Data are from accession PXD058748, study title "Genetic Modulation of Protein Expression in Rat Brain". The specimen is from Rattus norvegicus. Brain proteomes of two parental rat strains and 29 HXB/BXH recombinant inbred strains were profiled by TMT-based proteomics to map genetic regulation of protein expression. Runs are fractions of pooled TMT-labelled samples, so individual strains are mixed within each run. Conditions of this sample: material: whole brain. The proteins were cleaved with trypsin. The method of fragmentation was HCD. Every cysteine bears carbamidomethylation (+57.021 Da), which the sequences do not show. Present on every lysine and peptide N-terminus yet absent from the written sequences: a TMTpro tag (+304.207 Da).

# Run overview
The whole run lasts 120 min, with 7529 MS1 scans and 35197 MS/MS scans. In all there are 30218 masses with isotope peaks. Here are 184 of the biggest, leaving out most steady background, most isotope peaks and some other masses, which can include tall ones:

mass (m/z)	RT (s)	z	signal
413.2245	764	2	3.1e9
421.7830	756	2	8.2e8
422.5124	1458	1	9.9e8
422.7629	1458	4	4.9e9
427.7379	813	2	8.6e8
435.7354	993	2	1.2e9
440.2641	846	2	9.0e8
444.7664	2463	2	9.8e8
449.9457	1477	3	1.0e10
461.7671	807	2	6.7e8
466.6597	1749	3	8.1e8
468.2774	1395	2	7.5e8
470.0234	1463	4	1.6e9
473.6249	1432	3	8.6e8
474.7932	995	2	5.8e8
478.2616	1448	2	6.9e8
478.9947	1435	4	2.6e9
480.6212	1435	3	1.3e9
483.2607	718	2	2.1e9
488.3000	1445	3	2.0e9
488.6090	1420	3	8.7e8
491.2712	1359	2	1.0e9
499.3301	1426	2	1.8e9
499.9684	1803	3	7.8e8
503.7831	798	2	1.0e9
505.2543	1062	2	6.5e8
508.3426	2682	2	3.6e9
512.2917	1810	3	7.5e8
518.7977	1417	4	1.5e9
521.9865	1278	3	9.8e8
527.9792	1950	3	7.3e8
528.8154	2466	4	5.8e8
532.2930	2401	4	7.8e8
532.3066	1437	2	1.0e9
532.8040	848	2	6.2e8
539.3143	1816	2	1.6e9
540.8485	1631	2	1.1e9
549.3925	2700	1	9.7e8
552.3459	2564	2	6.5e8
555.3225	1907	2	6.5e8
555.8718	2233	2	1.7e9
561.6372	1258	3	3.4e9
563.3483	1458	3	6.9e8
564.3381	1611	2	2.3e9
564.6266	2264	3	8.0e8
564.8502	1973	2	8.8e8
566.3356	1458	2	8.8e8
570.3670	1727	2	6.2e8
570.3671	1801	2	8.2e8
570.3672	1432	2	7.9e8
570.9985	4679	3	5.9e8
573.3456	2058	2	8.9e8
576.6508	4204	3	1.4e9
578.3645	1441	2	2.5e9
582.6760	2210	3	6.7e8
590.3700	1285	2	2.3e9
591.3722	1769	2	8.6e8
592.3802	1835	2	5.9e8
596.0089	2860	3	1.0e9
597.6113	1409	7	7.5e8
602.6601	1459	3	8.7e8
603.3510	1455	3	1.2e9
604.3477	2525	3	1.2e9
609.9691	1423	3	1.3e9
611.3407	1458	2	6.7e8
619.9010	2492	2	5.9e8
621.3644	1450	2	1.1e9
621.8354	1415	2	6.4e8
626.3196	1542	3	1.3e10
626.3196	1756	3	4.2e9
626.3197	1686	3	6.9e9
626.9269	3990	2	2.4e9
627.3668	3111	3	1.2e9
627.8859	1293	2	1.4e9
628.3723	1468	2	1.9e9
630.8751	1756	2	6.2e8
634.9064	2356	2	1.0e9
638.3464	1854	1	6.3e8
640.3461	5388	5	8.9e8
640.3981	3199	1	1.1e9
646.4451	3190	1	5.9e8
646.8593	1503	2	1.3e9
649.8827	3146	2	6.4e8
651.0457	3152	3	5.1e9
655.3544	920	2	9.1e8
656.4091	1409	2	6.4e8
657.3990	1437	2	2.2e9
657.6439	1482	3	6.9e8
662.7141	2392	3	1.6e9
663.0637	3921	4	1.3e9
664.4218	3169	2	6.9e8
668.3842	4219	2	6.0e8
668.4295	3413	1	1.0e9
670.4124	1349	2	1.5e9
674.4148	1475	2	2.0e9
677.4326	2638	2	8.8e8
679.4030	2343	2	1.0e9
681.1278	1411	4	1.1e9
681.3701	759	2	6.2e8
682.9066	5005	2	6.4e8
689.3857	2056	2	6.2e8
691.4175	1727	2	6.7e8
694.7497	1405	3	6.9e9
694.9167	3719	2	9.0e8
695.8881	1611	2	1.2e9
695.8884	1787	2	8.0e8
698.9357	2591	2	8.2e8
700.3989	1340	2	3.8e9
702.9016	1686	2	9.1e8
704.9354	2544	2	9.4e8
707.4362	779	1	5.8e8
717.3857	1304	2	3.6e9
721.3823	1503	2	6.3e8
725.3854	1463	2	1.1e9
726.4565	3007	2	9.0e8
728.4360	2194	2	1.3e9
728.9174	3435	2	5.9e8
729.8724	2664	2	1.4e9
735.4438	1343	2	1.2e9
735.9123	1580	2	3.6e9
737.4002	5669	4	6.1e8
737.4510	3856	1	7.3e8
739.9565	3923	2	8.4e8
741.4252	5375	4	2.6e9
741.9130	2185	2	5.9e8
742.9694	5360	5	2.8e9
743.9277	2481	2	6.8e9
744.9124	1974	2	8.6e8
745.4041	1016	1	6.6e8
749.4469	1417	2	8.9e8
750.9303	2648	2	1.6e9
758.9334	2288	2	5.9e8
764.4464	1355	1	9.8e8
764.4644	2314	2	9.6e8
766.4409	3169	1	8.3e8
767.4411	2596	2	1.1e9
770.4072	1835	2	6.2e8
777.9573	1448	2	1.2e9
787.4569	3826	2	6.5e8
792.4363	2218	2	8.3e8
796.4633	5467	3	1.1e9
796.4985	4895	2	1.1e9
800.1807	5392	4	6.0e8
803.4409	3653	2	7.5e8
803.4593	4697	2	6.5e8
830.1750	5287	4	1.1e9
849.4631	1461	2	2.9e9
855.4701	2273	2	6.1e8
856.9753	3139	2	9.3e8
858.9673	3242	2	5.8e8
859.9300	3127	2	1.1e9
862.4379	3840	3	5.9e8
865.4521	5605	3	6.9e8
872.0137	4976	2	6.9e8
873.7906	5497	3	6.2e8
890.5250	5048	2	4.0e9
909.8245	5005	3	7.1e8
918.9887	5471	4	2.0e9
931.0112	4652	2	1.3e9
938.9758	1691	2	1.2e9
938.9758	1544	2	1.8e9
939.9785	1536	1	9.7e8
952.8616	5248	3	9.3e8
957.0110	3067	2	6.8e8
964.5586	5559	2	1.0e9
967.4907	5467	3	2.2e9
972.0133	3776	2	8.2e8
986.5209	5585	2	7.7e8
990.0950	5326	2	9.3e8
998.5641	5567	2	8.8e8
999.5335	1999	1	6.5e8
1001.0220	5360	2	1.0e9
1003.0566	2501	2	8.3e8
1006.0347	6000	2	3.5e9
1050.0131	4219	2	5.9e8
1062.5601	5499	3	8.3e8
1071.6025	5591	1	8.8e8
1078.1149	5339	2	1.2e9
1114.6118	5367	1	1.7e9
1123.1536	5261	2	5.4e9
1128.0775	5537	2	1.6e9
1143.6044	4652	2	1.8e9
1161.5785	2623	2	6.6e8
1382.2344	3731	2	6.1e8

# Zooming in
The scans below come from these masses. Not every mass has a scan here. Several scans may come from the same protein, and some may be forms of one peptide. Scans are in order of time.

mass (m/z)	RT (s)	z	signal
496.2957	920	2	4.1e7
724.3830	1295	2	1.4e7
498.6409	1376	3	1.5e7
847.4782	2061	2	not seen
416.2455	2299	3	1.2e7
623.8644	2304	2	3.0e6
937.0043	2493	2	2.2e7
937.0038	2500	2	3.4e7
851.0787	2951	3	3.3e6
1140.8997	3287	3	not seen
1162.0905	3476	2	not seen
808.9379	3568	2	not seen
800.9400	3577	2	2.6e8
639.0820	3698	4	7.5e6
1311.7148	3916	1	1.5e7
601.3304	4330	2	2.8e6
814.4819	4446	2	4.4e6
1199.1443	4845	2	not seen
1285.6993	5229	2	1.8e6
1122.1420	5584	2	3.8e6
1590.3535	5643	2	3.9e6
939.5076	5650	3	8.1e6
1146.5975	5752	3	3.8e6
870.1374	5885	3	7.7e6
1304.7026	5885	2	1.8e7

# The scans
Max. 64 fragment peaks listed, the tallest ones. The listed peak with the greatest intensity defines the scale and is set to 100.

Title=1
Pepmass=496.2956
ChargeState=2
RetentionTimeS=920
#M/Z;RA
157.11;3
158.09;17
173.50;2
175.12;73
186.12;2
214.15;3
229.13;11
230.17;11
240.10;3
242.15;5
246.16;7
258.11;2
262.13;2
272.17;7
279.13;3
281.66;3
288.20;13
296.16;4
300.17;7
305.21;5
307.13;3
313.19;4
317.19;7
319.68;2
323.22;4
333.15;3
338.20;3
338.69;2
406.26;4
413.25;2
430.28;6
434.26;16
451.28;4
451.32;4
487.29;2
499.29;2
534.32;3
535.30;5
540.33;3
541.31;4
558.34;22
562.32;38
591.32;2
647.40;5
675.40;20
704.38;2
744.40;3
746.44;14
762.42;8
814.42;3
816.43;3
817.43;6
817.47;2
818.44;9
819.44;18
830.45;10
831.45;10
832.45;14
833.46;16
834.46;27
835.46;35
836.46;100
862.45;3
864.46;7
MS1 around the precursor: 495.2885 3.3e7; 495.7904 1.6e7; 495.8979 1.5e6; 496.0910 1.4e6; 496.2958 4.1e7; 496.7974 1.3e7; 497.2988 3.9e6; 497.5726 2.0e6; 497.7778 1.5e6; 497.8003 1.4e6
Suggested sequence: EAGLAAR 95%
From: Glutamate-rich 1 (Erich1, F7FM87)
Peaks accounted for: 157.11 [y1-H2O], 158.09 [y1-NH3], 175.12 [y1], 229.13 [y2-NH3], 242.15 [internal AGL], 246.16 [y2], 300.17 [y3-NH3], 305.21 [intact tag], 313.19 [internal AGLA], 317.19 [y3], 406.26 [a1], 413.25 [y4-NH3], 430.28 [y4], 434.26 [b1], 534.32 [a3], 541.31 [y6-NH3], 558.34 [y6], 562.32 [b3], 647.40 [a4], 675.40 [b4], 746.44 [b5], 817.47 [b6]

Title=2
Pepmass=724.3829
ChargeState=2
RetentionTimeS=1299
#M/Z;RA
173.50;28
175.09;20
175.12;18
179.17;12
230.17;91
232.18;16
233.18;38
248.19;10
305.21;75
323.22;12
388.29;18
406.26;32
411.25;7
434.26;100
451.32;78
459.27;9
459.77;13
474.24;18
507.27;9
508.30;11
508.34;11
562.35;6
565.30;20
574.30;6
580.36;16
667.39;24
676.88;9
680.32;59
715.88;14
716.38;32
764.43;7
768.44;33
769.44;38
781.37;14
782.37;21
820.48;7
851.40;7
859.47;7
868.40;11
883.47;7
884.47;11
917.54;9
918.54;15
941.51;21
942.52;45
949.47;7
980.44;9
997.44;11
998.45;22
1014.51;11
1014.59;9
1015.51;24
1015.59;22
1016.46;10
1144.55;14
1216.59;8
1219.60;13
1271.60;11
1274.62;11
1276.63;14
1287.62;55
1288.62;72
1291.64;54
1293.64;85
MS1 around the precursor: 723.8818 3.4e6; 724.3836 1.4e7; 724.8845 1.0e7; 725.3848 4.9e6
Suggested sequence: EMDTSEK 99%
From: Protein phosphatase 1 regulatory subunit (Ppp1r12b, A6ICC9)
Peaks accounted for: 305.21 [intact tag], 406.26 [a1], 434.26 [b1], 451.32 [y1], 562.35 [y2-H2O], 565.30 [b2], 580.36 [y2], 667.39 [y3], 680.32 [b3], 768.44 [y4], 781.37 [b4], 868.40 [b5], 883.47 [y5], 997.44 [b6], 1014.51 [y6]

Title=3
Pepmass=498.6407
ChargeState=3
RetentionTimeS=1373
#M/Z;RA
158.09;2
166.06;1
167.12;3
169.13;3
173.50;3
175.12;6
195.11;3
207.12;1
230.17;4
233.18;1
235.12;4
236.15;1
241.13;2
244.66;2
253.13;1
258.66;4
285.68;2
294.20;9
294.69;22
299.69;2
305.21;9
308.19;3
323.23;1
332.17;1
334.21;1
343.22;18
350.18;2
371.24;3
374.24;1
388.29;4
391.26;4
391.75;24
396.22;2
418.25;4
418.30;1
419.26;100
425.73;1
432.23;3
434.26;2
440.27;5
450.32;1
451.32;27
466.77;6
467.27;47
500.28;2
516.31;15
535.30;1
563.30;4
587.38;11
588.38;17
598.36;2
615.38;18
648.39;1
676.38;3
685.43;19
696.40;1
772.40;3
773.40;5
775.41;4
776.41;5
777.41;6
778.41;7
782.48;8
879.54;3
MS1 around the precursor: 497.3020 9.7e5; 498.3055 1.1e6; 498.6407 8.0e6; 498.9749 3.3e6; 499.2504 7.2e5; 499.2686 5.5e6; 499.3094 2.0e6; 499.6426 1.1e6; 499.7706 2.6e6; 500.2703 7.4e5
Suggested sequence: NPVPPPHK 99%
From: DNA-directed RNA polymerase II subunit GRINL1A (Polr2m, Q91XQ4)
Peaks accounted for: 167.12 [internal PP-CO], 195.11 [internal PP], 207.12 [internal PH-CO], 235.12 [internal PH], 294.69 [y2^2+], 305.21 [intact tag], 332.17 [internal PPH], 343.22 [y3^2+], 391.26 [a1], 391.75 [y4^2+], 419.26 [b1], 440.27 [y5^2+], 451.32 [y1], 516.31 [b2], 587.38 [a3], 588.38 [y2], 615.38 [b3], 685.43 [y3], 782.48 [y4], 879.54 [y5]

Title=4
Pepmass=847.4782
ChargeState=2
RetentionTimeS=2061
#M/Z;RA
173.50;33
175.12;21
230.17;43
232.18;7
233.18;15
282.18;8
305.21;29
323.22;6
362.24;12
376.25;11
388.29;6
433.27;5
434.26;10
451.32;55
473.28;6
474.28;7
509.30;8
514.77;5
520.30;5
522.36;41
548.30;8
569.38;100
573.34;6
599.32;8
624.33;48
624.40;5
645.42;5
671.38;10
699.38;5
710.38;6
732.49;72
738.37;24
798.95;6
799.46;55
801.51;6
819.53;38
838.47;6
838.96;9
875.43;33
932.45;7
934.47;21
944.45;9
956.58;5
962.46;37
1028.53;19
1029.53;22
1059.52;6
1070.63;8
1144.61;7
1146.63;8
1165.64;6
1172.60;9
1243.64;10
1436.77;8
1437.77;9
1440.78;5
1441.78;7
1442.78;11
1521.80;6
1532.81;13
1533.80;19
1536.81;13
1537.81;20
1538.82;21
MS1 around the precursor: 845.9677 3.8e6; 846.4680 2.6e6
Suggested sequence: GFDNHSPIAK 99%
From: Contactin-2 (Cntn2, P22063)
Peaks accounted for: 282.18 [internal PIA], 305.21 [intact tag], 362.24 [b1], 451.32 [y1], 509.30 [b2], 522.36 [y2], 624.33 [b3], 710.38 [a4], 732.49 [y4], 738.37 [b4], 801.51 [y5-H2O], 819.53 [y5], 838.47 [precursor-H2O^2+], 838.96 [precursor-NH3^2+], 875.43 [b5], 934.47 [a6], 944.45 [b6-H2O], 956.58 [y6], 962.46 [b6], 1059.52 [b7], 1070.63 [y7], 1144.61 [a8], 1172.60 [b8], 1243.64 [b9]

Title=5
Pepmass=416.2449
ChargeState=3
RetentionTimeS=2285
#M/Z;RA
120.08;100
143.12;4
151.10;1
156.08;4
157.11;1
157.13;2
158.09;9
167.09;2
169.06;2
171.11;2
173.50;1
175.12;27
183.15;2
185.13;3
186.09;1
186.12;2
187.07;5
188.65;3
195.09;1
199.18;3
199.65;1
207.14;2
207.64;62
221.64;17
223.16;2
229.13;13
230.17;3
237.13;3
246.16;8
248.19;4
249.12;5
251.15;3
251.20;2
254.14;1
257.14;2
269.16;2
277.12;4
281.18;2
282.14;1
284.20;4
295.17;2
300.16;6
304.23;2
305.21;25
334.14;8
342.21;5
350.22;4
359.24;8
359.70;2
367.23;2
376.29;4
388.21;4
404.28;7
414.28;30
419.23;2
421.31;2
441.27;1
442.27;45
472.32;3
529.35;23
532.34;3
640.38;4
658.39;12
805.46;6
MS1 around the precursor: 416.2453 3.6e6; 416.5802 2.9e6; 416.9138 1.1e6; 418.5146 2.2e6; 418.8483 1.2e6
Suggested sequence: HFEGLIAR 99%
From: Exocyst complex component 1 (Exoc1, A0A8I5ZLJ5)
Peaks accounted for: 120.08 [immonium F], 143.12 [internal GL-CO], 157.11 [y1-H2O], 157.13 [internal IA-CO], 158.09 [y1-NH3], 169.06 [internal EG-H2O], 171.11 [internal GL], 175.12 [y1], 185.13 [internal IA], 187.07 [internal EG], 221.64 [b1^2+], 229.13 [y2-NH3], 246.16 [y2], 249.12 [internal FE-CO], 277.12 [internal FE], 282.14 [internal EGL-H2O], 284.20 [internal GLI], 295.17 [b2^2+], 300.16 [internal EGL], 305.21 [intact tag], 334.14 [internal FEG], 342.21 [y3-NH3], 359.24 [y3], 359.70 [b3^2+], 388.21 [b4^2+], 414.28 [a1], 442.27 [b1], 472.32 [y4], 529.35 [y5], 640.38 [y6-H2O], 658.39 [y6], 805.46 [y7]

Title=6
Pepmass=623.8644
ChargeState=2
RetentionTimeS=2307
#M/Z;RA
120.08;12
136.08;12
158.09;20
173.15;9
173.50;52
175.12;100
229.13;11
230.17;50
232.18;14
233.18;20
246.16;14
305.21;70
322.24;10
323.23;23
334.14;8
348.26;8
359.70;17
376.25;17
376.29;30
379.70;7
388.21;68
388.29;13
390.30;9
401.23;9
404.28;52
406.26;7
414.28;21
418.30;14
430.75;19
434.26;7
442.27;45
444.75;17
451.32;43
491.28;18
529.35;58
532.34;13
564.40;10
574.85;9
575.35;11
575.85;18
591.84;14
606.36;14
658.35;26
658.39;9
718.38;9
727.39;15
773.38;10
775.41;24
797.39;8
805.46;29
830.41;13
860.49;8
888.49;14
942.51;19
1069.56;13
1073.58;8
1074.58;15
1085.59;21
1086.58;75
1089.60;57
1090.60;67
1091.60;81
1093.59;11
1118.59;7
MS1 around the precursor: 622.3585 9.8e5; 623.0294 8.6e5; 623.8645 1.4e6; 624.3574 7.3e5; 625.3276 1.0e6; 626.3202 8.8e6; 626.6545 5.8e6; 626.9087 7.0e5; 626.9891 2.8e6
The same neutral mass as scan 5, at another charge and at about the same time. The peaks in common include scan 5's b1, b4^2+, y1, y2, y5, y6 and y7.
Suggested sequence: HFEGLIAR 99%
From: Exocyst complex component 1 (Exoc1, A0A8I5ZLJ5)
Peaks accounted for: 120.08 [immonium F], 158.09 [y1-NH3], 175.12 [y1], 229.13 [y2-NH3], 246.16 [y2], 305.21 [intact tag], 334.14 [internal FEG], 388.21 [b4^2+], 414.28 [a1], 442.27 [b1], 444.75 [b5^2+], 529.35 [y5], 658.39 [y6], 718.38 [b3], 775.41 [b4], 805.46 [y7], 860.49 [a5], 888.49 [b5]

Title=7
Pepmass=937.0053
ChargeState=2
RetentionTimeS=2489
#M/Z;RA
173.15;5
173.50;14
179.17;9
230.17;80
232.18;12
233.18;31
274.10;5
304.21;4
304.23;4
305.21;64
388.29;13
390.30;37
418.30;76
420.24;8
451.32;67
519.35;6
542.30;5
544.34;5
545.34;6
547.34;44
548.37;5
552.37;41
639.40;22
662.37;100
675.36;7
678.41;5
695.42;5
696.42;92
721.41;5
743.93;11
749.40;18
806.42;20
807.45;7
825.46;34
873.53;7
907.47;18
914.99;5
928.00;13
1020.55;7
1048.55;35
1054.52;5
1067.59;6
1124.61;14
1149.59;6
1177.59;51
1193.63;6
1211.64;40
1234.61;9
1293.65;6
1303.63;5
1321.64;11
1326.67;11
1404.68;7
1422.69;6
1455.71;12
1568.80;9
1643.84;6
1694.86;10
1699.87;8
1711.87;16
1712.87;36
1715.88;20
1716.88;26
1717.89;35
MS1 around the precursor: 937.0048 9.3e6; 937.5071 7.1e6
Suggested sequence: LEDSGELEGSTK 99%
From: Protein phosphatase 1 regulatory subunit (Ppp1r12b, A6ICC9)
Peaks accounted for: 274.10 [internal SGE], 305.21 [intact tag], 390.30 [a1], 418.30 [b1], 451.32 [y1], 519.35 [a2], 547.34 [b2], 552.37 [y2], 639.40 [y3], 662.37 [b3], 678.41 [y4-H2O], 696.42 [y4], 721.41 [a4], 749.40 [b4], 806.42 [b5], 807.45 [y5-H2O], 825.46 [y5], 928.00 [precursor-H2O^2+], 1020.55 [a7], 1048.55 [b7], 1067.59 [y7], 1124.61 [y8], 1149.59 [a8], 1177.59 [b8], 1193.63 [y9-H2O], 1211.64 [y9], 1234.61 [b9], 1293.65 [a10], 1303.63 [b10-H2O], 1321.64 [b10], 1326.67 [y10], 1404.68 [b11-H2O], 1422.69 [b11], 1455.71 [y11]

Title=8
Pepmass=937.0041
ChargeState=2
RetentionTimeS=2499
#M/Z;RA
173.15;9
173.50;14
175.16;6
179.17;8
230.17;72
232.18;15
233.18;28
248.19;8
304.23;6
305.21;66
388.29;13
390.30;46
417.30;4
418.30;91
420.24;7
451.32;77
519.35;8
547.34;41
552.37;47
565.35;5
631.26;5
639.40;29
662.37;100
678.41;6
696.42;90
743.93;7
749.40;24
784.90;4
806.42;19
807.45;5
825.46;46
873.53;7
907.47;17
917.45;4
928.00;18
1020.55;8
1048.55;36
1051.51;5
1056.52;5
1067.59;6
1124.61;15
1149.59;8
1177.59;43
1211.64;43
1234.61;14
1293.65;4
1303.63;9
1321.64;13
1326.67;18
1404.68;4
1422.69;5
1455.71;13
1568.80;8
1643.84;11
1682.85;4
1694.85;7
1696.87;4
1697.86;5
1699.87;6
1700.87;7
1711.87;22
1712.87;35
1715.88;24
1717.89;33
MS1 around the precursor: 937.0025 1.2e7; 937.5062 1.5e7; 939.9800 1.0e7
The same precursor as scan 7 and at about the same time. Shared peaks include that scan's y3, y4, y5, y7, y8, y9, y10 and y11.
Suggested sequence: LEDSGELEGSTK 99%
From: Protein phosphatase 1 regulatory subunit (Ppp1r12b, A6ICC9)
Peaks accounted for: 305.21 [intact tag], 390.30 [a1], 418.30 [b1], 451.32 [y1], 519.35 [a2], 547.34 [b2], 552.37 [y2], 639.40 [y3], 662.37 [b3], 678.41 [y4-H2O], 696.42 [y4], 749.40 [b4], 806.42 [b5], 807.45 [y5-H2O], 825.46 [y5], 917.45 [b6-H2O], 928.00 [precursor-H2O^2+], 1020.55 [a7], 1048.55 [b7], 1067.59 [y7], 1124.61 [y8], 1149.59 [a8], 1177.59 [b8], 1211.64 [y9], 1234.61 [b9], 1293.65 [a10], 1303.63 [b10-H2O], 1321.64 [b10], 1326.67 [y10], 1404.68 [b11-H2O], 1422.69 [b11], 1455.71 [y11]

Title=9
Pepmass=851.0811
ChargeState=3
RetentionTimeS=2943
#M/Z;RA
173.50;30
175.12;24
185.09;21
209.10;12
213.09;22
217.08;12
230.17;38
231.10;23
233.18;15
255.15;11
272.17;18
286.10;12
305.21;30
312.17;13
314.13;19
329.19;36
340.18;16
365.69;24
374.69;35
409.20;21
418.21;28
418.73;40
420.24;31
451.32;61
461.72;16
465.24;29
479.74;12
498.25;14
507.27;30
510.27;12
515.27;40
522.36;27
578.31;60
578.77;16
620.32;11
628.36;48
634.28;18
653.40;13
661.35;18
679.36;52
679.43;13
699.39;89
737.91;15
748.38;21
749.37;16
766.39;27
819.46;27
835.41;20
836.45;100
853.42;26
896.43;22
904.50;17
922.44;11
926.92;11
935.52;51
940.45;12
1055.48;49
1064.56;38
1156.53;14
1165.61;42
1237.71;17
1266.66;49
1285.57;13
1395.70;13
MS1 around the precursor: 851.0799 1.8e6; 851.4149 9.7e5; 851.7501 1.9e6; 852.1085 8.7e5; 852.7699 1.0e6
Suggested sequence: DSATSSSDTETTEVHALWGPR 99%
From: Chloride channel protein 2 (Clcn2, P35525)
Peaks accounted for: 175.12 [y1], 209.10 [internal HA], 213.09 [internal TE-H2O], 217.08 [internal DT], 231.10 [internal TE], 255.15 [y2-NH3], 272.17 [y2], 305.21 [intact tag], 312.17 [y3-NH3], 329.19 [y3], 418.73 [y7^2+], 420.24 [b1], 498.25 [y4-NH3], 507.27 [b2], 515.27 [y4], 578.31 [b3], 628.36 [y5], 661.35 [b4-H2O], 679.36 [b4], 699.39 [y6], 748.38 [b5-H2O], 766.39 [b5], 835.41 [b6-H2O], 836.45 [y7], 853.42 [b6], 922.44 [b7-H2O], 926.92 [b15^2+], 935.52 [y8], 940.45 [b7], 1055.48 [b8], 1064.56 [y9], 1156.53 [b9], 1165.61 [y10], 1266.66 [y11], 1285.57 [b10], 1395.70 [y12]

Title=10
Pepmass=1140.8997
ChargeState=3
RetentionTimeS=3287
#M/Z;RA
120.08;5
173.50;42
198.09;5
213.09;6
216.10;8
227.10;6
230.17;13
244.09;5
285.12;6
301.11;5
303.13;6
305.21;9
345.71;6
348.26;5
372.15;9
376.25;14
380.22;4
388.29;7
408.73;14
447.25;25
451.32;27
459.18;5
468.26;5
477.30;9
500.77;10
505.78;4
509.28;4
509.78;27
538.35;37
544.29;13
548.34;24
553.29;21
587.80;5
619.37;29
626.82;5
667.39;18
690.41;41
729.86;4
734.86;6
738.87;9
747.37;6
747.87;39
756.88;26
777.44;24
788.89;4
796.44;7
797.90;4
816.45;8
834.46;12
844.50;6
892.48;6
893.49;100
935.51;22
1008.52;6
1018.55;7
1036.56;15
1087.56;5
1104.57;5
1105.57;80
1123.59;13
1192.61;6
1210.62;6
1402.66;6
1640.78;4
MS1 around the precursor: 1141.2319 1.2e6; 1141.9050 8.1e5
Suggested sequence: ATAAASGTTSSSNTVVAGQDSFPDPEESK 99%
From: FRY microtubule binding protein (Fry, A0A096MKB4)
Peaks accounted for: 120.08 [immonium F], 198.09 [internal NT-H2O], 213.09 [internal PD], 216.10 [internal NT], 227.10 [internal PE], 244.09 [internal QD], 285.12 [internal SNT-H2O], 301.11 [internal GQD], 303.13 [internal SNT], 305.21 [intact tag], 348.26 [a1], 372.15 [internal AGQD], 376.25 [b1], 447.25 [y5^2+], 451.32 [y1], 477.30 [b2], 538.35 [y2], 544.29 [y7-H2O^2+], 548.34 [b3], 553.29 [y7^2+], 619.37 [b4], 626.82 [y8^2+], 667.39 [y3], 690.41 [b5], 777.44 [b6], 796.44 [y4], 816.45 [b7-H2O], 834.46 [b7], 893.49 [y5], 935.51 [b8], 1008.52 [y6], 1018.55 [b9-H2O], 1036.56 [b9], 1087.56 [y7-H2O], 1105.57 [y7], 1123.59 [b10], 1192.61 [b11-H2O], 1210.62 [b11]

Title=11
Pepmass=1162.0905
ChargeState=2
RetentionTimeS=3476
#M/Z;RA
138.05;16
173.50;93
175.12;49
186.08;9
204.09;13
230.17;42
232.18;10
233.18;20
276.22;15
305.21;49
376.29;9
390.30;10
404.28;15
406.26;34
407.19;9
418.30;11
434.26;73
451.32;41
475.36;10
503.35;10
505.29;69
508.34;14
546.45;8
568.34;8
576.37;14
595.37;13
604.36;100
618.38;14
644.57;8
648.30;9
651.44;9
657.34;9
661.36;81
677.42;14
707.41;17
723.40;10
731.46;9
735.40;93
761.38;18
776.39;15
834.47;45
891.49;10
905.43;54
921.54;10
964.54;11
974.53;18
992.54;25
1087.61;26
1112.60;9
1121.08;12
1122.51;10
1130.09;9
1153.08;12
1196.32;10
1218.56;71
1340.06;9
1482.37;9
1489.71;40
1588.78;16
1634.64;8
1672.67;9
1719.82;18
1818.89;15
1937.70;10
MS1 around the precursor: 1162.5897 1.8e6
Suggested sequence: EAVMVGTIPTDEDQASTVR 99%
From: Biorientation of chromosomes in cell division 1-like 1 (Bod1l1, M0RC54)
Peaks accounted for: 175.12 [y1], 305.21 [intact tag], 406.26 [a1], 434.26 [b1], 505.29 [b2], 576.37 [a3], 604.36 [b3], 661.36 [y6], 707.41 [a4], 735.40 [b4], 776.39 [y7], 834.47 [b5], 891.49 [b6], 905.43 [y8], 964.54 [a7], 974.53 [b7-H2O], 992.54 [b7], 1087.61 [b8-H2O], 1153.08 [precursor-H2O^2+], 1218.56 [y11], 1489.71 [y14], 1588.78 [y15], 1719.82 [y16], 1818.89 [y17]

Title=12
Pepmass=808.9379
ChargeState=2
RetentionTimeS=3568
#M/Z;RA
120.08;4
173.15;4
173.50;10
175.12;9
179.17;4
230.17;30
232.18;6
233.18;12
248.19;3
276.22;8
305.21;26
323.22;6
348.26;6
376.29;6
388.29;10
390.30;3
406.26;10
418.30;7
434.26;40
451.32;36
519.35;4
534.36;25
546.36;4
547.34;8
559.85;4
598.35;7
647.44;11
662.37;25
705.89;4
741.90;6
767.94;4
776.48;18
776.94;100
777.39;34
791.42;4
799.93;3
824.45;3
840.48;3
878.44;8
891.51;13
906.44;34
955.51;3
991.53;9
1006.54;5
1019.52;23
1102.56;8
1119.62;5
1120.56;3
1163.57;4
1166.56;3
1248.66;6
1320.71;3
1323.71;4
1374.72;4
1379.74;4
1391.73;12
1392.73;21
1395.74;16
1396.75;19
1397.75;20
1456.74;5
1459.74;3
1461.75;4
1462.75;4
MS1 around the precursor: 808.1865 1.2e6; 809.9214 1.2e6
Suggested sequence: ELDDELM(+15.99)K 99%
From: Ketimine reductase mu-crystallin (Crym, Q9QYU4)
Peaks accounted for: 305.21 [intact tag], 406.26 [a1], 434.26 [b1], 451.32 [y1], 519.35 [a2], 534.36 [y2-CH4SO], 547.34 [b2], 598.35 [y2], 647.44 [y3-CH4SO], 662.37 [b3], 776.48 [y4-CH4SO], 776.94 [precursor-CH4SO^2+], 777.39 [b4], 799.93 [precursor-H2O^2+], 840.48 [y4], 878.44 [a5], 891.51 [y5-CH4SO], 906.44 [b5], 955.51 [y5], 991.53 [a6], 1006.54 [y6-CH4SO], 1019.52 [b6], 1102.56 [b7-CH4SO], 1119.62 [y7-CH4SO], 1166.56 [b7]

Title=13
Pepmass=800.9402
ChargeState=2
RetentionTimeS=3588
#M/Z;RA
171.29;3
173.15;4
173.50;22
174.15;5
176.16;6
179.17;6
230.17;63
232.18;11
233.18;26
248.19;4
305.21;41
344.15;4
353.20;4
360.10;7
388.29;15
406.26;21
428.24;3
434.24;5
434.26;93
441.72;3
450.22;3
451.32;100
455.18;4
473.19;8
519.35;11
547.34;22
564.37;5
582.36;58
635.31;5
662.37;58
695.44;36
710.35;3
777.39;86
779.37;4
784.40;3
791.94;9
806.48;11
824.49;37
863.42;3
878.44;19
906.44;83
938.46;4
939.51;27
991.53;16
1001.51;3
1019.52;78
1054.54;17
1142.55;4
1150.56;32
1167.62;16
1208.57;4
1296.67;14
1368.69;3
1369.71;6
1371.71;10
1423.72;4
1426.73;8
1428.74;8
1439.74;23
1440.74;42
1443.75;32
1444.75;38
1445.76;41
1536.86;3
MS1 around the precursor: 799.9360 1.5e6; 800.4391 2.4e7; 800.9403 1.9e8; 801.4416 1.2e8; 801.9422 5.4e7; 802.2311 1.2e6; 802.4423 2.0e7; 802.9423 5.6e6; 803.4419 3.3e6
Relative to scan 12, this peptide measures about 16.00 Da lighter. Recurring here: scan 12's b1, b2, b3, b4, b5, b6 and y1. Shifted by that mass: scan 12's b7 to 1150.56, y2 to 582.36, y4 to 824.49, y5 to 939.51.
Suggested sequence: ELDDELMK 99%
From: Ketimine reductase mu-crystallin (Crym, Q9QYU4)
Peaks accounted for: 305.21 [intact tag], 344.15 [internal LDD], 360.10 [internal DDE], 406.26 [a1], 434.26 [b1], 451.32 [y1], 473.19 [internal LDDE], 519.35 [a2], 547.34 [b2], 582.36 [y2], 662.37 [b3], 695.44 [y3], 777.39 [b4], 791.94 [precursor-H2O^2+], 806.48 [y4-H2O], 824.49 [y4], 878.44 [a5], 906.44 [b5], 939.51 [y5], 991.53 [a6], 1001.51 [b6-H2O], 1019.52 [b6], 1054.54 [y6], 1150.56 [b7], 1167.62 [y7]

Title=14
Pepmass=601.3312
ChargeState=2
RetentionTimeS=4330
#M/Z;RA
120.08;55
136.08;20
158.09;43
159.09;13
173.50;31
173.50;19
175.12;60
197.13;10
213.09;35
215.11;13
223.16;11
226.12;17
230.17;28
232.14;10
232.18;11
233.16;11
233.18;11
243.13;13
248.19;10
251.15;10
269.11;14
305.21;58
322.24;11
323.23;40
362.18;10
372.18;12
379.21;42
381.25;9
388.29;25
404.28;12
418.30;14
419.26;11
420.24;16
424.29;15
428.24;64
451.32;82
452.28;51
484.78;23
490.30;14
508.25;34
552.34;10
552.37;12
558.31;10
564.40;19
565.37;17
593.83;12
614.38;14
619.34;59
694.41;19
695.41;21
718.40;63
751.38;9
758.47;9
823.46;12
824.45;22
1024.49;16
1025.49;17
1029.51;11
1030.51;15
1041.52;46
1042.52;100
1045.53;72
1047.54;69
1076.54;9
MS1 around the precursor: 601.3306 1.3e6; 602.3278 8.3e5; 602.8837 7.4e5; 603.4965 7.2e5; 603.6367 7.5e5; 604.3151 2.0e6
Suggested sequence: FLEEFGR 99%
From: Acyl-CoA dehydrogenase family, member 10 (Acad10, A0ABZ3NNP8)
Peaks accounted for: 120.08 [immonium F], 158.09 [y1-NH3], 175.12 [y1], 215.11 [y2-NH3], 232.14 [y2], 305.21 [intact tag], 362.18 [y3-NH3], 372.18 [internal LEE], 379.21 [y3], 424.29 [a1], 452.28 [b1], 508.25 [y4], 565.37 [b2], 694.41 [b3], 823.46 [b4]

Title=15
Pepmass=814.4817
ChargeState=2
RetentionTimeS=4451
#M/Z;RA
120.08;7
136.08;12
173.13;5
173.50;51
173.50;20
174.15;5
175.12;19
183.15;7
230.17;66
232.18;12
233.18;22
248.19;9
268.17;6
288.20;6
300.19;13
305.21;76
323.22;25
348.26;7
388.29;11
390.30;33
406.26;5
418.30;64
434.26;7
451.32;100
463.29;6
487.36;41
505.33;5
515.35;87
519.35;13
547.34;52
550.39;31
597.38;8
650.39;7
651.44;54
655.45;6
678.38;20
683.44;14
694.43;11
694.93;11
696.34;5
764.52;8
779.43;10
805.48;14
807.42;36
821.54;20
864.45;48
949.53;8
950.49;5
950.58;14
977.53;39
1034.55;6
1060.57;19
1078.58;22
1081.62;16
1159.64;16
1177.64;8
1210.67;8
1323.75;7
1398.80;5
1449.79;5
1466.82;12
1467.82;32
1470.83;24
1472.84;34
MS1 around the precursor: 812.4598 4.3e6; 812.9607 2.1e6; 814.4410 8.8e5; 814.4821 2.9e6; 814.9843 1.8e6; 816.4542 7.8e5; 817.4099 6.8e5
Suggested sequence: LEMEGITVK 99%
From: Probable ATP-dependent RNA helicase DDX46 (Ddx46, Q62780)
Peaks accounted for: 305.21 [intact tag], 390.30 [a1], 418.30 [b1], 451.32 [y1], 519.35 [a2], 547.34 [b2], 550.39 [y2], 650.39 [a3], 651.44 [y3], 678.38 [b3], 764.52 [y4], 779.43 [a4], 805.48 [precursor-H2O^2+], 807.42 [b4], 821.54 [y5], 864.45 [b5], 949.53 [a6], 950.58 [y6], 977.53 [b6], 1060.57 [b7-H2O], 1078.58 [b7], 1081.62 [y7], 1159.64 [b8-H2O], 1177.64 [b8], 1210.67 [y8]

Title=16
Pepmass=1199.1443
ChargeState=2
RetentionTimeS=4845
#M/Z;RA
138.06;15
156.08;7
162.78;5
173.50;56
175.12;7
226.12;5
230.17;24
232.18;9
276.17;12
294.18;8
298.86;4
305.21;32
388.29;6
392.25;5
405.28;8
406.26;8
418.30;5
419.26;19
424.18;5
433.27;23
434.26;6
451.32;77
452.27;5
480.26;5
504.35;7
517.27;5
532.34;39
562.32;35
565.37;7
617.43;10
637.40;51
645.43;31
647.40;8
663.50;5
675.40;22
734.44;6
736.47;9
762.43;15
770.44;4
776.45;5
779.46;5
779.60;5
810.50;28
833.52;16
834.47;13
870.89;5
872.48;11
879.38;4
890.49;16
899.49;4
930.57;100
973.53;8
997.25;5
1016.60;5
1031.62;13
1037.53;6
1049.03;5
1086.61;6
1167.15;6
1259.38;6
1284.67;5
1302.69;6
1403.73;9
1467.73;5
Suggested sequence: QELSQM(+15.99)LSETPPVWK 90%
From: Calcium uptake protein 3, mitochondrial (Micu3, A0A8I6A2H6)
Peaks accounted for: 294.18 [internal PPV], 305.21 [intact tag], 405.28 [a1], 433.27 [b1], 451.32 [y1], 480.26 [internal PPVW], 562.32 [b2], 637.40 [y2], 647.40 [a3], 675.40 [b3], 734.44 [a4], 736.47 [y3], 762.43 [b4], 833.52 [y4], 872.48 [b5-H2O], 890.49 [b5], 930.57 [y5], 973.53 [b6-CH4SO], 1031.62 [y6], 1037.53 [b6], 1086.61 [b7-CH4SO], 1167.15 [precursor-CH4SO^2+], 1302.69 [b9-CH4SO], 1403.73 [b10-CH4SO], 1467.73 [b10]

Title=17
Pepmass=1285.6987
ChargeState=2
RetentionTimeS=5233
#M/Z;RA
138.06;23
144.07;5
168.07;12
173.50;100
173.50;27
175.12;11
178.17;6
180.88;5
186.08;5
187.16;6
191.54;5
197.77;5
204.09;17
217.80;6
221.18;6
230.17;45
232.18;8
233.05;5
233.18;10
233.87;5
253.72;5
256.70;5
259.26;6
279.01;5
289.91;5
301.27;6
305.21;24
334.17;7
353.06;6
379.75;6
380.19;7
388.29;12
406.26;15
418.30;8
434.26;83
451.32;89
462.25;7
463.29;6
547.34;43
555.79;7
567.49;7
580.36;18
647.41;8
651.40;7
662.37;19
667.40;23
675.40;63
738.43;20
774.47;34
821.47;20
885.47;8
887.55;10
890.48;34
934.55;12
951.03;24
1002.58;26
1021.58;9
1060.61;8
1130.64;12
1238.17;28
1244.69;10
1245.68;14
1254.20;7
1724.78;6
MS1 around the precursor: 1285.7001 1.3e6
Suggested sequence: ELQVLDGANIQSIM(+15.99)ASEK 99%
From: Exocyst complex component 1 (Exoc1, A0A8I5ZLJ5)
Peaks accounted for: 305.21 [intact tag], 406.26 [a1], 434.26 [b1], 451.32 [y1], 547.34 [b2], 580.36 [y2], 647.41 [a3], 667.40 [y3], 675.40 [b3], 738.43 [y4], 774.47 [b4], 821.47 [y5-CH4SO], 885.47 [y5], 887.55 [b5], 934.55 [y6-CH4SO], 1002.58 [b6], 1021.58 [y7-CH4SO], 1130.64 [b8], 1244.69 [b9], 1245.68 [b9 iso1]

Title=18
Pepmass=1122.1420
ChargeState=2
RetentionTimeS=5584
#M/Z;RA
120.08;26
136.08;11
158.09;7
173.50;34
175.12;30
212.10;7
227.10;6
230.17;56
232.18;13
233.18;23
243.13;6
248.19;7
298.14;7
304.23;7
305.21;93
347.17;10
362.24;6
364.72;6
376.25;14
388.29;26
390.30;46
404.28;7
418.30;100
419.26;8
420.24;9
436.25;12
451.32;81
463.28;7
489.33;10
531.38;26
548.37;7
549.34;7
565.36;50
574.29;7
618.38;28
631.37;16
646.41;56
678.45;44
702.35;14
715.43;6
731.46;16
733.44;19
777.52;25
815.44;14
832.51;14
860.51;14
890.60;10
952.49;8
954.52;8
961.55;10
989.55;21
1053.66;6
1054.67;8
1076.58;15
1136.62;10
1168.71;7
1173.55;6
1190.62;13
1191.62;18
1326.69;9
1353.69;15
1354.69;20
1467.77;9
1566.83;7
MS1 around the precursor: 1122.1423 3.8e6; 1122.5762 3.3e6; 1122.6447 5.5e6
Suggested sequence: ILDSVEDNYIVLNK 99%
From: Tyrosine-protein kinase receptor (Insr, A0A9K3Y780)
Peaks accounted for: 136.08 [immonium Y], 305.21 [intact tag], 390.30 [a1], 418.30 [b1], 451.32 [y1], 531.38 [b2], 565.36 [y2], 646.41 [b3], 678.45 [y3], 715.43 [b4-H2O], 733.44 [b4], 777.52 [y4], 832.51 [b5], 890.60 [y5], 961.55 [b6], 1053.66 [y6], 1054.67 [y6 iso1], 1076.58 [b7], 1190.62 [b8], 1191.62 [b8 iso1], 1353.69 [b9], 1354.69 [b9 iso1]

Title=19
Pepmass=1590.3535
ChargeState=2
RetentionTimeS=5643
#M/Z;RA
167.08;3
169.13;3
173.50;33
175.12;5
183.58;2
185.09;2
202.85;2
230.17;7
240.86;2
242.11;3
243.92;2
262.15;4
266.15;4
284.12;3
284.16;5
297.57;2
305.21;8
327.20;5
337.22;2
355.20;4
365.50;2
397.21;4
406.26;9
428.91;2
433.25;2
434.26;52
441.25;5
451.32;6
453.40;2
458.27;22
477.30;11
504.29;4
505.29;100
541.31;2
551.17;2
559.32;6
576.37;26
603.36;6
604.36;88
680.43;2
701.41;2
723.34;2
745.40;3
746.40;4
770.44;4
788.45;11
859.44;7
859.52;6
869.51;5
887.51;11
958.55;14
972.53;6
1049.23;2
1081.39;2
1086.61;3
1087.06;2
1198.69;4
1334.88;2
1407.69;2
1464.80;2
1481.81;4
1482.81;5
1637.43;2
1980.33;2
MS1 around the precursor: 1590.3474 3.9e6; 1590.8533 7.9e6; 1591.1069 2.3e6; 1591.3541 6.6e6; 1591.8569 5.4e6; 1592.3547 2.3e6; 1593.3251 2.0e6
Suggested sequence: EAVPSVAPSGLSGGGGAPGELIINWTPVSR 99%
From: Contactin-2 (Cntn2, P22063)
Peaks accounted for: 167.08 [internal PS-H2O], 175.12 [y1], 185.09 [internal PS], 242.11 [internal PSG], 262.15 [y2], 266.15 [internal VPS-H2O], 284.12 [internal PGE], 284.16 [internal VPS], 305.21 [intact tag], 355.20 [internal AVPS], 397.21 [internal PGEL], 406.26 [a1], 434.26 [b1], 441.25 [y4-NH3], 458.27 [y4], 477.30 [a2], 505.29 [b2], 541.31 [y5-H2O], 559.32 [y5], 576.37 [a3], 604.36 [b3], 701.41 [b4], 745.40 [y6], 770.44 [b5-H2O], 788.45 [b5], 859.44 [y7], 859.52 [a6], 869.51 [b6-H2O], 887.51 [b6], 958.55 [b7], 972.53 [y8], 1198.69 [y10], 1481.81 [y13], 1482.81 [y13 iso1]

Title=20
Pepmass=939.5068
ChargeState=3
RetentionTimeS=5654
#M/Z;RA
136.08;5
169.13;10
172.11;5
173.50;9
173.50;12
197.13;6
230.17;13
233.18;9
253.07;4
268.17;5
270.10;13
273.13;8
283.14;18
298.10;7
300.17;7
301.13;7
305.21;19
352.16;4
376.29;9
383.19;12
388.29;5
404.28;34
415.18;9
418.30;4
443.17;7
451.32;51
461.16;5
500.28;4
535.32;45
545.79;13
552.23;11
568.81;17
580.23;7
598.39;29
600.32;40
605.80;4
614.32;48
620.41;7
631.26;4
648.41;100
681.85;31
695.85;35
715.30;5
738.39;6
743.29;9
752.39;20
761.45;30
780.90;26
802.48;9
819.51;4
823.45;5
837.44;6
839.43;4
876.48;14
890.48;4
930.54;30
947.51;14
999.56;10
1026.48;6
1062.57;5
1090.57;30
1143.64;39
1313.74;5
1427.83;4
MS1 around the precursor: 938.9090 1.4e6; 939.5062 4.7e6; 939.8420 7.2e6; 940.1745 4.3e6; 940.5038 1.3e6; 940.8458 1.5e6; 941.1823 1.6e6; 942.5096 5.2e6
Suggested sequence: VMLPGQCHYLGLPVADYFK 99%
From: ERI1 exoribonuclease family member 3 (Eri3, M0R8C5)
Peaks accounted for: 136.08 [immonium Y], 169.13 [internal PV-CO], 197.13 [internal PV], 268.17 [internal LPG], 270.10 [internal CH-CO], 273.13 [internal HY-CO], 283.14 [internal PGQ], 298.10 [internal CH], 301.13 [internal HY], 305.21 [intact tag], 376.29 [a1], 383.19 [internal PVAD], 404.28 [b1], 443.17 [internal PGQC], 451.32 [y1], 461.16 [internal CHY], 535.32 [b2], 580.23 [internal PGQCH], 598.39 [y2], 605.80 [b8-NH3^2+], 614.32 [b8^2+], 620.41 [a3], 648.41 [b3], 695.85 [b9^2+], 743.29 [internal PGQCHY], 752.39 [b10^2+], 761.45 [y3], 780.90 [b11^2+], 802.48 [b5], 837.44 [b12^2+], 876.48 [y4], 930.54 [b6], 947.51 [y5], 1062.57 [a7], 1090.57 [b7], 1143.64 [y7], 1313.74 [y9]

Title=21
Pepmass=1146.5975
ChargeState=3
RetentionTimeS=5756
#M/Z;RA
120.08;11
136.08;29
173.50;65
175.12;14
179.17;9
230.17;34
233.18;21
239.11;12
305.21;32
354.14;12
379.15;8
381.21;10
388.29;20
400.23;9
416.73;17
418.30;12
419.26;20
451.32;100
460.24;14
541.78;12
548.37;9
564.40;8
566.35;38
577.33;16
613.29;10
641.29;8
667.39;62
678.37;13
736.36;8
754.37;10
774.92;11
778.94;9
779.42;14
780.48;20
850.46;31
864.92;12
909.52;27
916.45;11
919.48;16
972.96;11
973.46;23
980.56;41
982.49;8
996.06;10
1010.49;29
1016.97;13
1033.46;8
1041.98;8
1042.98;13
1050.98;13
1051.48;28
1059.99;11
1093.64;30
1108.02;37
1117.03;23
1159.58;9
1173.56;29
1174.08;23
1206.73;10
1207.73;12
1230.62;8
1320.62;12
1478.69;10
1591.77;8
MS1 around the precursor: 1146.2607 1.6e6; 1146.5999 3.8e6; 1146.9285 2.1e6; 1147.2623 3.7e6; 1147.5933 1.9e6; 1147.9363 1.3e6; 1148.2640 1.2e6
Suggested sequence: NGTTTACYFGTIHTDSSLILAEITDK 99%
From: Guanine deaminase (Gda, Q9WTT6)
Peaks accounted for: 120.08 [immonium F], 136.08 [immonium Y], 239.11 [internal HT], 305.21 [intact tag], 354.14 [internal HTD], 419.26 [b1], 451.32 [y1], 566.35 [y2], 577.33 [b3], 667.39 [y3], 678.37 [b4], 779.42 [b5], 780.48 [y4], 850.46 [b6], 864.92 [b13^2+], 909.52 [y5], 972.96 [b15^2+], 973.46 [b15^2+ iso1], 980.56 [y6], 982.49 [a7], 1010.49 [b7], 1050.98 [b17-H2O^2+], 1051.48 [b17-NH3^2+], 1059.99 [b17^2+], 1093.64 [y7], 1108.02 [b18-NH3^2+], 1173.56 [b8], 1206.73 [y8], 1207.73 [y8 iso1], 1320.62 [b9], 1478.69 [b11], 1591.77 [b12]

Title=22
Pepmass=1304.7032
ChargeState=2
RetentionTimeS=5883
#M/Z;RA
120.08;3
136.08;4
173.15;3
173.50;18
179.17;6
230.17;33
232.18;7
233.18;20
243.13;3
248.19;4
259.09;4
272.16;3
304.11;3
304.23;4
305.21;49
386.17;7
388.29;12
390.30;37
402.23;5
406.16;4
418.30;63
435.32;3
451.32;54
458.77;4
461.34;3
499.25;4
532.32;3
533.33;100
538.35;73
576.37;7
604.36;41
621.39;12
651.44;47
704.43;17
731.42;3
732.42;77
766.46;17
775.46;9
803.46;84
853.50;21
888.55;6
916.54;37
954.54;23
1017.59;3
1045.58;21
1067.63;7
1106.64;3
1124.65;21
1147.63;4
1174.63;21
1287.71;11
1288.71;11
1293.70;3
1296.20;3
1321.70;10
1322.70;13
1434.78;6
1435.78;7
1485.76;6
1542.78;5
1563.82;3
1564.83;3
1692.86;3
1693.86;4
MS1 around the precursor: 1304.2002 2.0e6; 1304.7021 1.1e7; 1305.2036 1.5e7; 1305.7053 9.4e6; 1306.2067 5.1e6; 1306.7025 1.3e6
Suggested sequence: IDAQAIEEFYGLTSDISK 99%
From: Ubiquitin carboxyl-terminal hydrolase 12 (Usp12, D0RB01) (or a close relative)
Peaks accounted for: 120.08 [immonium F], 136.08 [immonium Y], 243.13 [internal IE], 259.09 [internal EE], 272.16 [internal GLT], 304.11 [internal TSD], 305.21 [intact tag], 386.17 [internal DAQA], 390.30 [a1], 406.16 [internal EEF], 418.30 [b1], 451.32 [y1], 533.33 [b2], 538.35 [y2], 576.37 [a3], 604.36 [b3], 651.44 [y3], 704.43 [a4], 732.42 [b4], 766.46 [y4], 775.46 [a5], 803.46 [b5], 853.50 [y5], 888.55 [a6], 916.54 [b6], 954.54 [y6], 1017.59 [a7], 1045.58 [b7], 1067.63 [y7], 1106.64 [y8-H2O], 1124.65 [y8], 1174.63 [b8], 1287.71 [y9], 1288.71 [y9 iso1], 1293.70 [a9], 1296.20 [precursor-NH3^2+], 1321.70 [b9], 1322.70 [b9 iso1], 1434.78 [y10], 1435.78 [y10 iso1], 1563.82 [y11], 1564.83 [y11 iso1], 1692.86 [y12], 1693.86 [y12 iso1]

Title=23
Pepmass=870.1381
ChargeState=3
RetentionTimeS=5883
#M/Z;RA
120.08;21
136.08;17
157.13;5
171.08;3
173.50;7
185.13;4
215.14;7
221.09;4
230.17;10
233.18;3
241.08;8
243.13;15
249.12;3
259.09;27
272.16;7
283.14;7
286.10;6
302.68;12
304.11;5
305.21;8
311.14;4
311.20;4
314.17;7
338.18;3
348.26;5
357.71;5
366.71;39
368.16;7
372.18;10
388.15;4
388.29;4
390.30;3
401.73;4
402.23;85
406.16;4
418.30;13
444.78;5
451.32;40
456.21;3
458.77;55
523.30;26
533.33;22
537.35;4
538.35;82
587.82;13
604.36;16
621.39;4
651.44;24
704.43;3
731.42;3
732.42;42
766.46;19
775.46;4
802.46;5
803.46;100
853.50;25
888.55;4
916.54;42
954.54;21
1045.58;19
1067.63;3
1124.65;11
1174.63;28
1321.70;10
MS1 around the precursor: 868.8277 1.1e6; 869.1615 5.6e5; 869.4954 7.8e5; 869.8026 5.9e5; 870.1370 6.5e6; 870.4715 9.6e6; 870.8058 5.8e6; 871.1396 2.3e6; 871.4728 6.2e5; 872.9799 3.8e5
Same neutral mass as scan 22, in a different charge state and at about the same time. Shared peaks include scan 22's y1, y2, y3, y4, y5, y6, y7 and y8.
Suggested sequence: IDAQAIEEFYGLTSDISK 99%
From: Ubiquitin carboxyl-terminal hydrolase 12 (Usp12, D0RB01) (or a close relative)
Peaks accounted for: 120.08 [immonium F], 136.08 [immonium Y], 157.13 [internal AI-CO], 185.13 [internal AI], 215.14 [internal LT], 221.09 [internal YG], 241.08 [internal EE-H2O], 243.13 [internal IE], 259.09 [internal EE], 272.16 [internal GLT], 283.14 [internal FY-CO], 286.10 [internal TSD-H2O], 304.11 [internal TSD], 305.21 [intact tag], 311.14 [internal FY], 314.17 [internal AIE], 368.16 [internal FYG], 372.18 [internal IEE], 388.15 [internal EEF-H2O], 390.30 [a1], 406.16 [internal EEF], 418.30 [b1], 451.32 [y1], 533.33 [b2], 538.35 [y2], 604.36 [b3], 651.44 [y3], 704.43 [a4], 732.42 [b4], 766.46 [y4], 775.46 [a5], 803.46 [b5], 853.50 [y5], 888.55 [a6], 916.54 [b6], 954.54 [y6], 1045.58 [b7], 1067.63 [y7], 1124.65 [y8], 1174.63 [b8], 1321.70 [b9]

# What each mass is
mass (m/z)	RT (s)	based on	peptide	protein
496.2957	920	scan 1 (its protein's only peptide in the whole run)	EAGLAAR	Erich1 (rests on one peptide)
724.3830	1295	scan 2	EMDTSEK	Ppp1r12b
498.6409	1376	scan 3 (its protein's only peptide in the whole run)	NPVPPPHK	Polr2m (rests on one peptide)
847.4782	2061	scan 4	GFDNHSPIAK	Cntn2
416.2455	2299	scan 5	HFEGLIAR	Exoc1
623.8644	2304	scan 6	HFEGLIAR	Exoc1
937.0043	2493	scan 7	LEDSGELEGSTK	Ppp1r12b
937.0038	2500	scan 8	LEDSGELEGSTK	Ppp1r12b
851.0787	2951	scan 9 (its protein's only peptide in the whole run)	DSATSSSDTETTEVHALWGPR	Clcn2 (rests on one peptide)
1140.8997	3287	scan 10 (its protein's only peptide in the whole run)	ATAAASGTTSSSNTVVAGQDSFPDPEESK	Fry (rests on one peptide)
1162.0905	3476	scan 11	EAVMVGTIPTDEDQASTVR	Bod1l1
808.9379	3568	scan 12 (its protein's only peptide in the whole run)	ELDDELM(+15.99)K	Crym (rests on one peptide)
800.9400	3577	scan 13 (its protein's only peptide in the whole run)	ELDDELMK	Crym (rests on one peptide)
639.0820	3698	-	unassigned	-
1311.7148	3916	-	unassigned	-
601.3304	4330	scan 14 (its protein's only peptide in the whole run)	FLEEFGR	Acad10 (rests on one peptide)
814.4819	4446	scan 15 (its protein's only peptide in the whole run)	LEMEGITVK	Ddx46 (rests on one peptide)
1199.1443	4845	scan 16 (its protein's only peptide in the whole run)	QELSQM(+15.99)LSETPPVWK	Micu3 (rests on one peptide)
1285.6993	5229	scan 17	ELQVLDGANIQSIM(+15.99)ASEK	Exoc1
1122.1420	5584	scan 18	ILDSVEDNYIVLNK	Insr
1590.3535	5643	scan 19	EAVPSVAPSGLSGGGGAPGELIINWTPVSR	Cntn2
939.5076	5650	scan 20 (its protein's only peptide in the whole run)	VMLPGQCHYLGLPVADYFK	Eri3 (rests on one peptide)
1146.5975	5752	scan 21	NGTTTACYFGTIHTDSSLILAEITDK	Gda
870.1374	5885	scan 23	IDAQAIEEFYGLTSDISK	Usp12 (or a close relative)
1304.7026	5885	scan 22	IDAQAIEEFYGLTSDISK	Usp12 (or a close relative)

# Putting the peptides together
- Scans 2, 7 and 8: 2 peptides of Protein phosphatase 1 regulatory subunit (Ppp1r12b, A6ICC9). These scans cover residues 676-687 and 769-775 of its 993 residues.
- Scans 4 and 19: 2 peptides of Contactin-2 (Cntn2, P22063). These scans cover residues 633-642 and 709-738 of its 1040 residues.
- Scans 5, 6 and 17: 2 peptides of Exocyst complex component 1 (Exoc1, A0A8I5ZLJ5). These scans cover residues 202-219 and 885-892 of its 919 residues.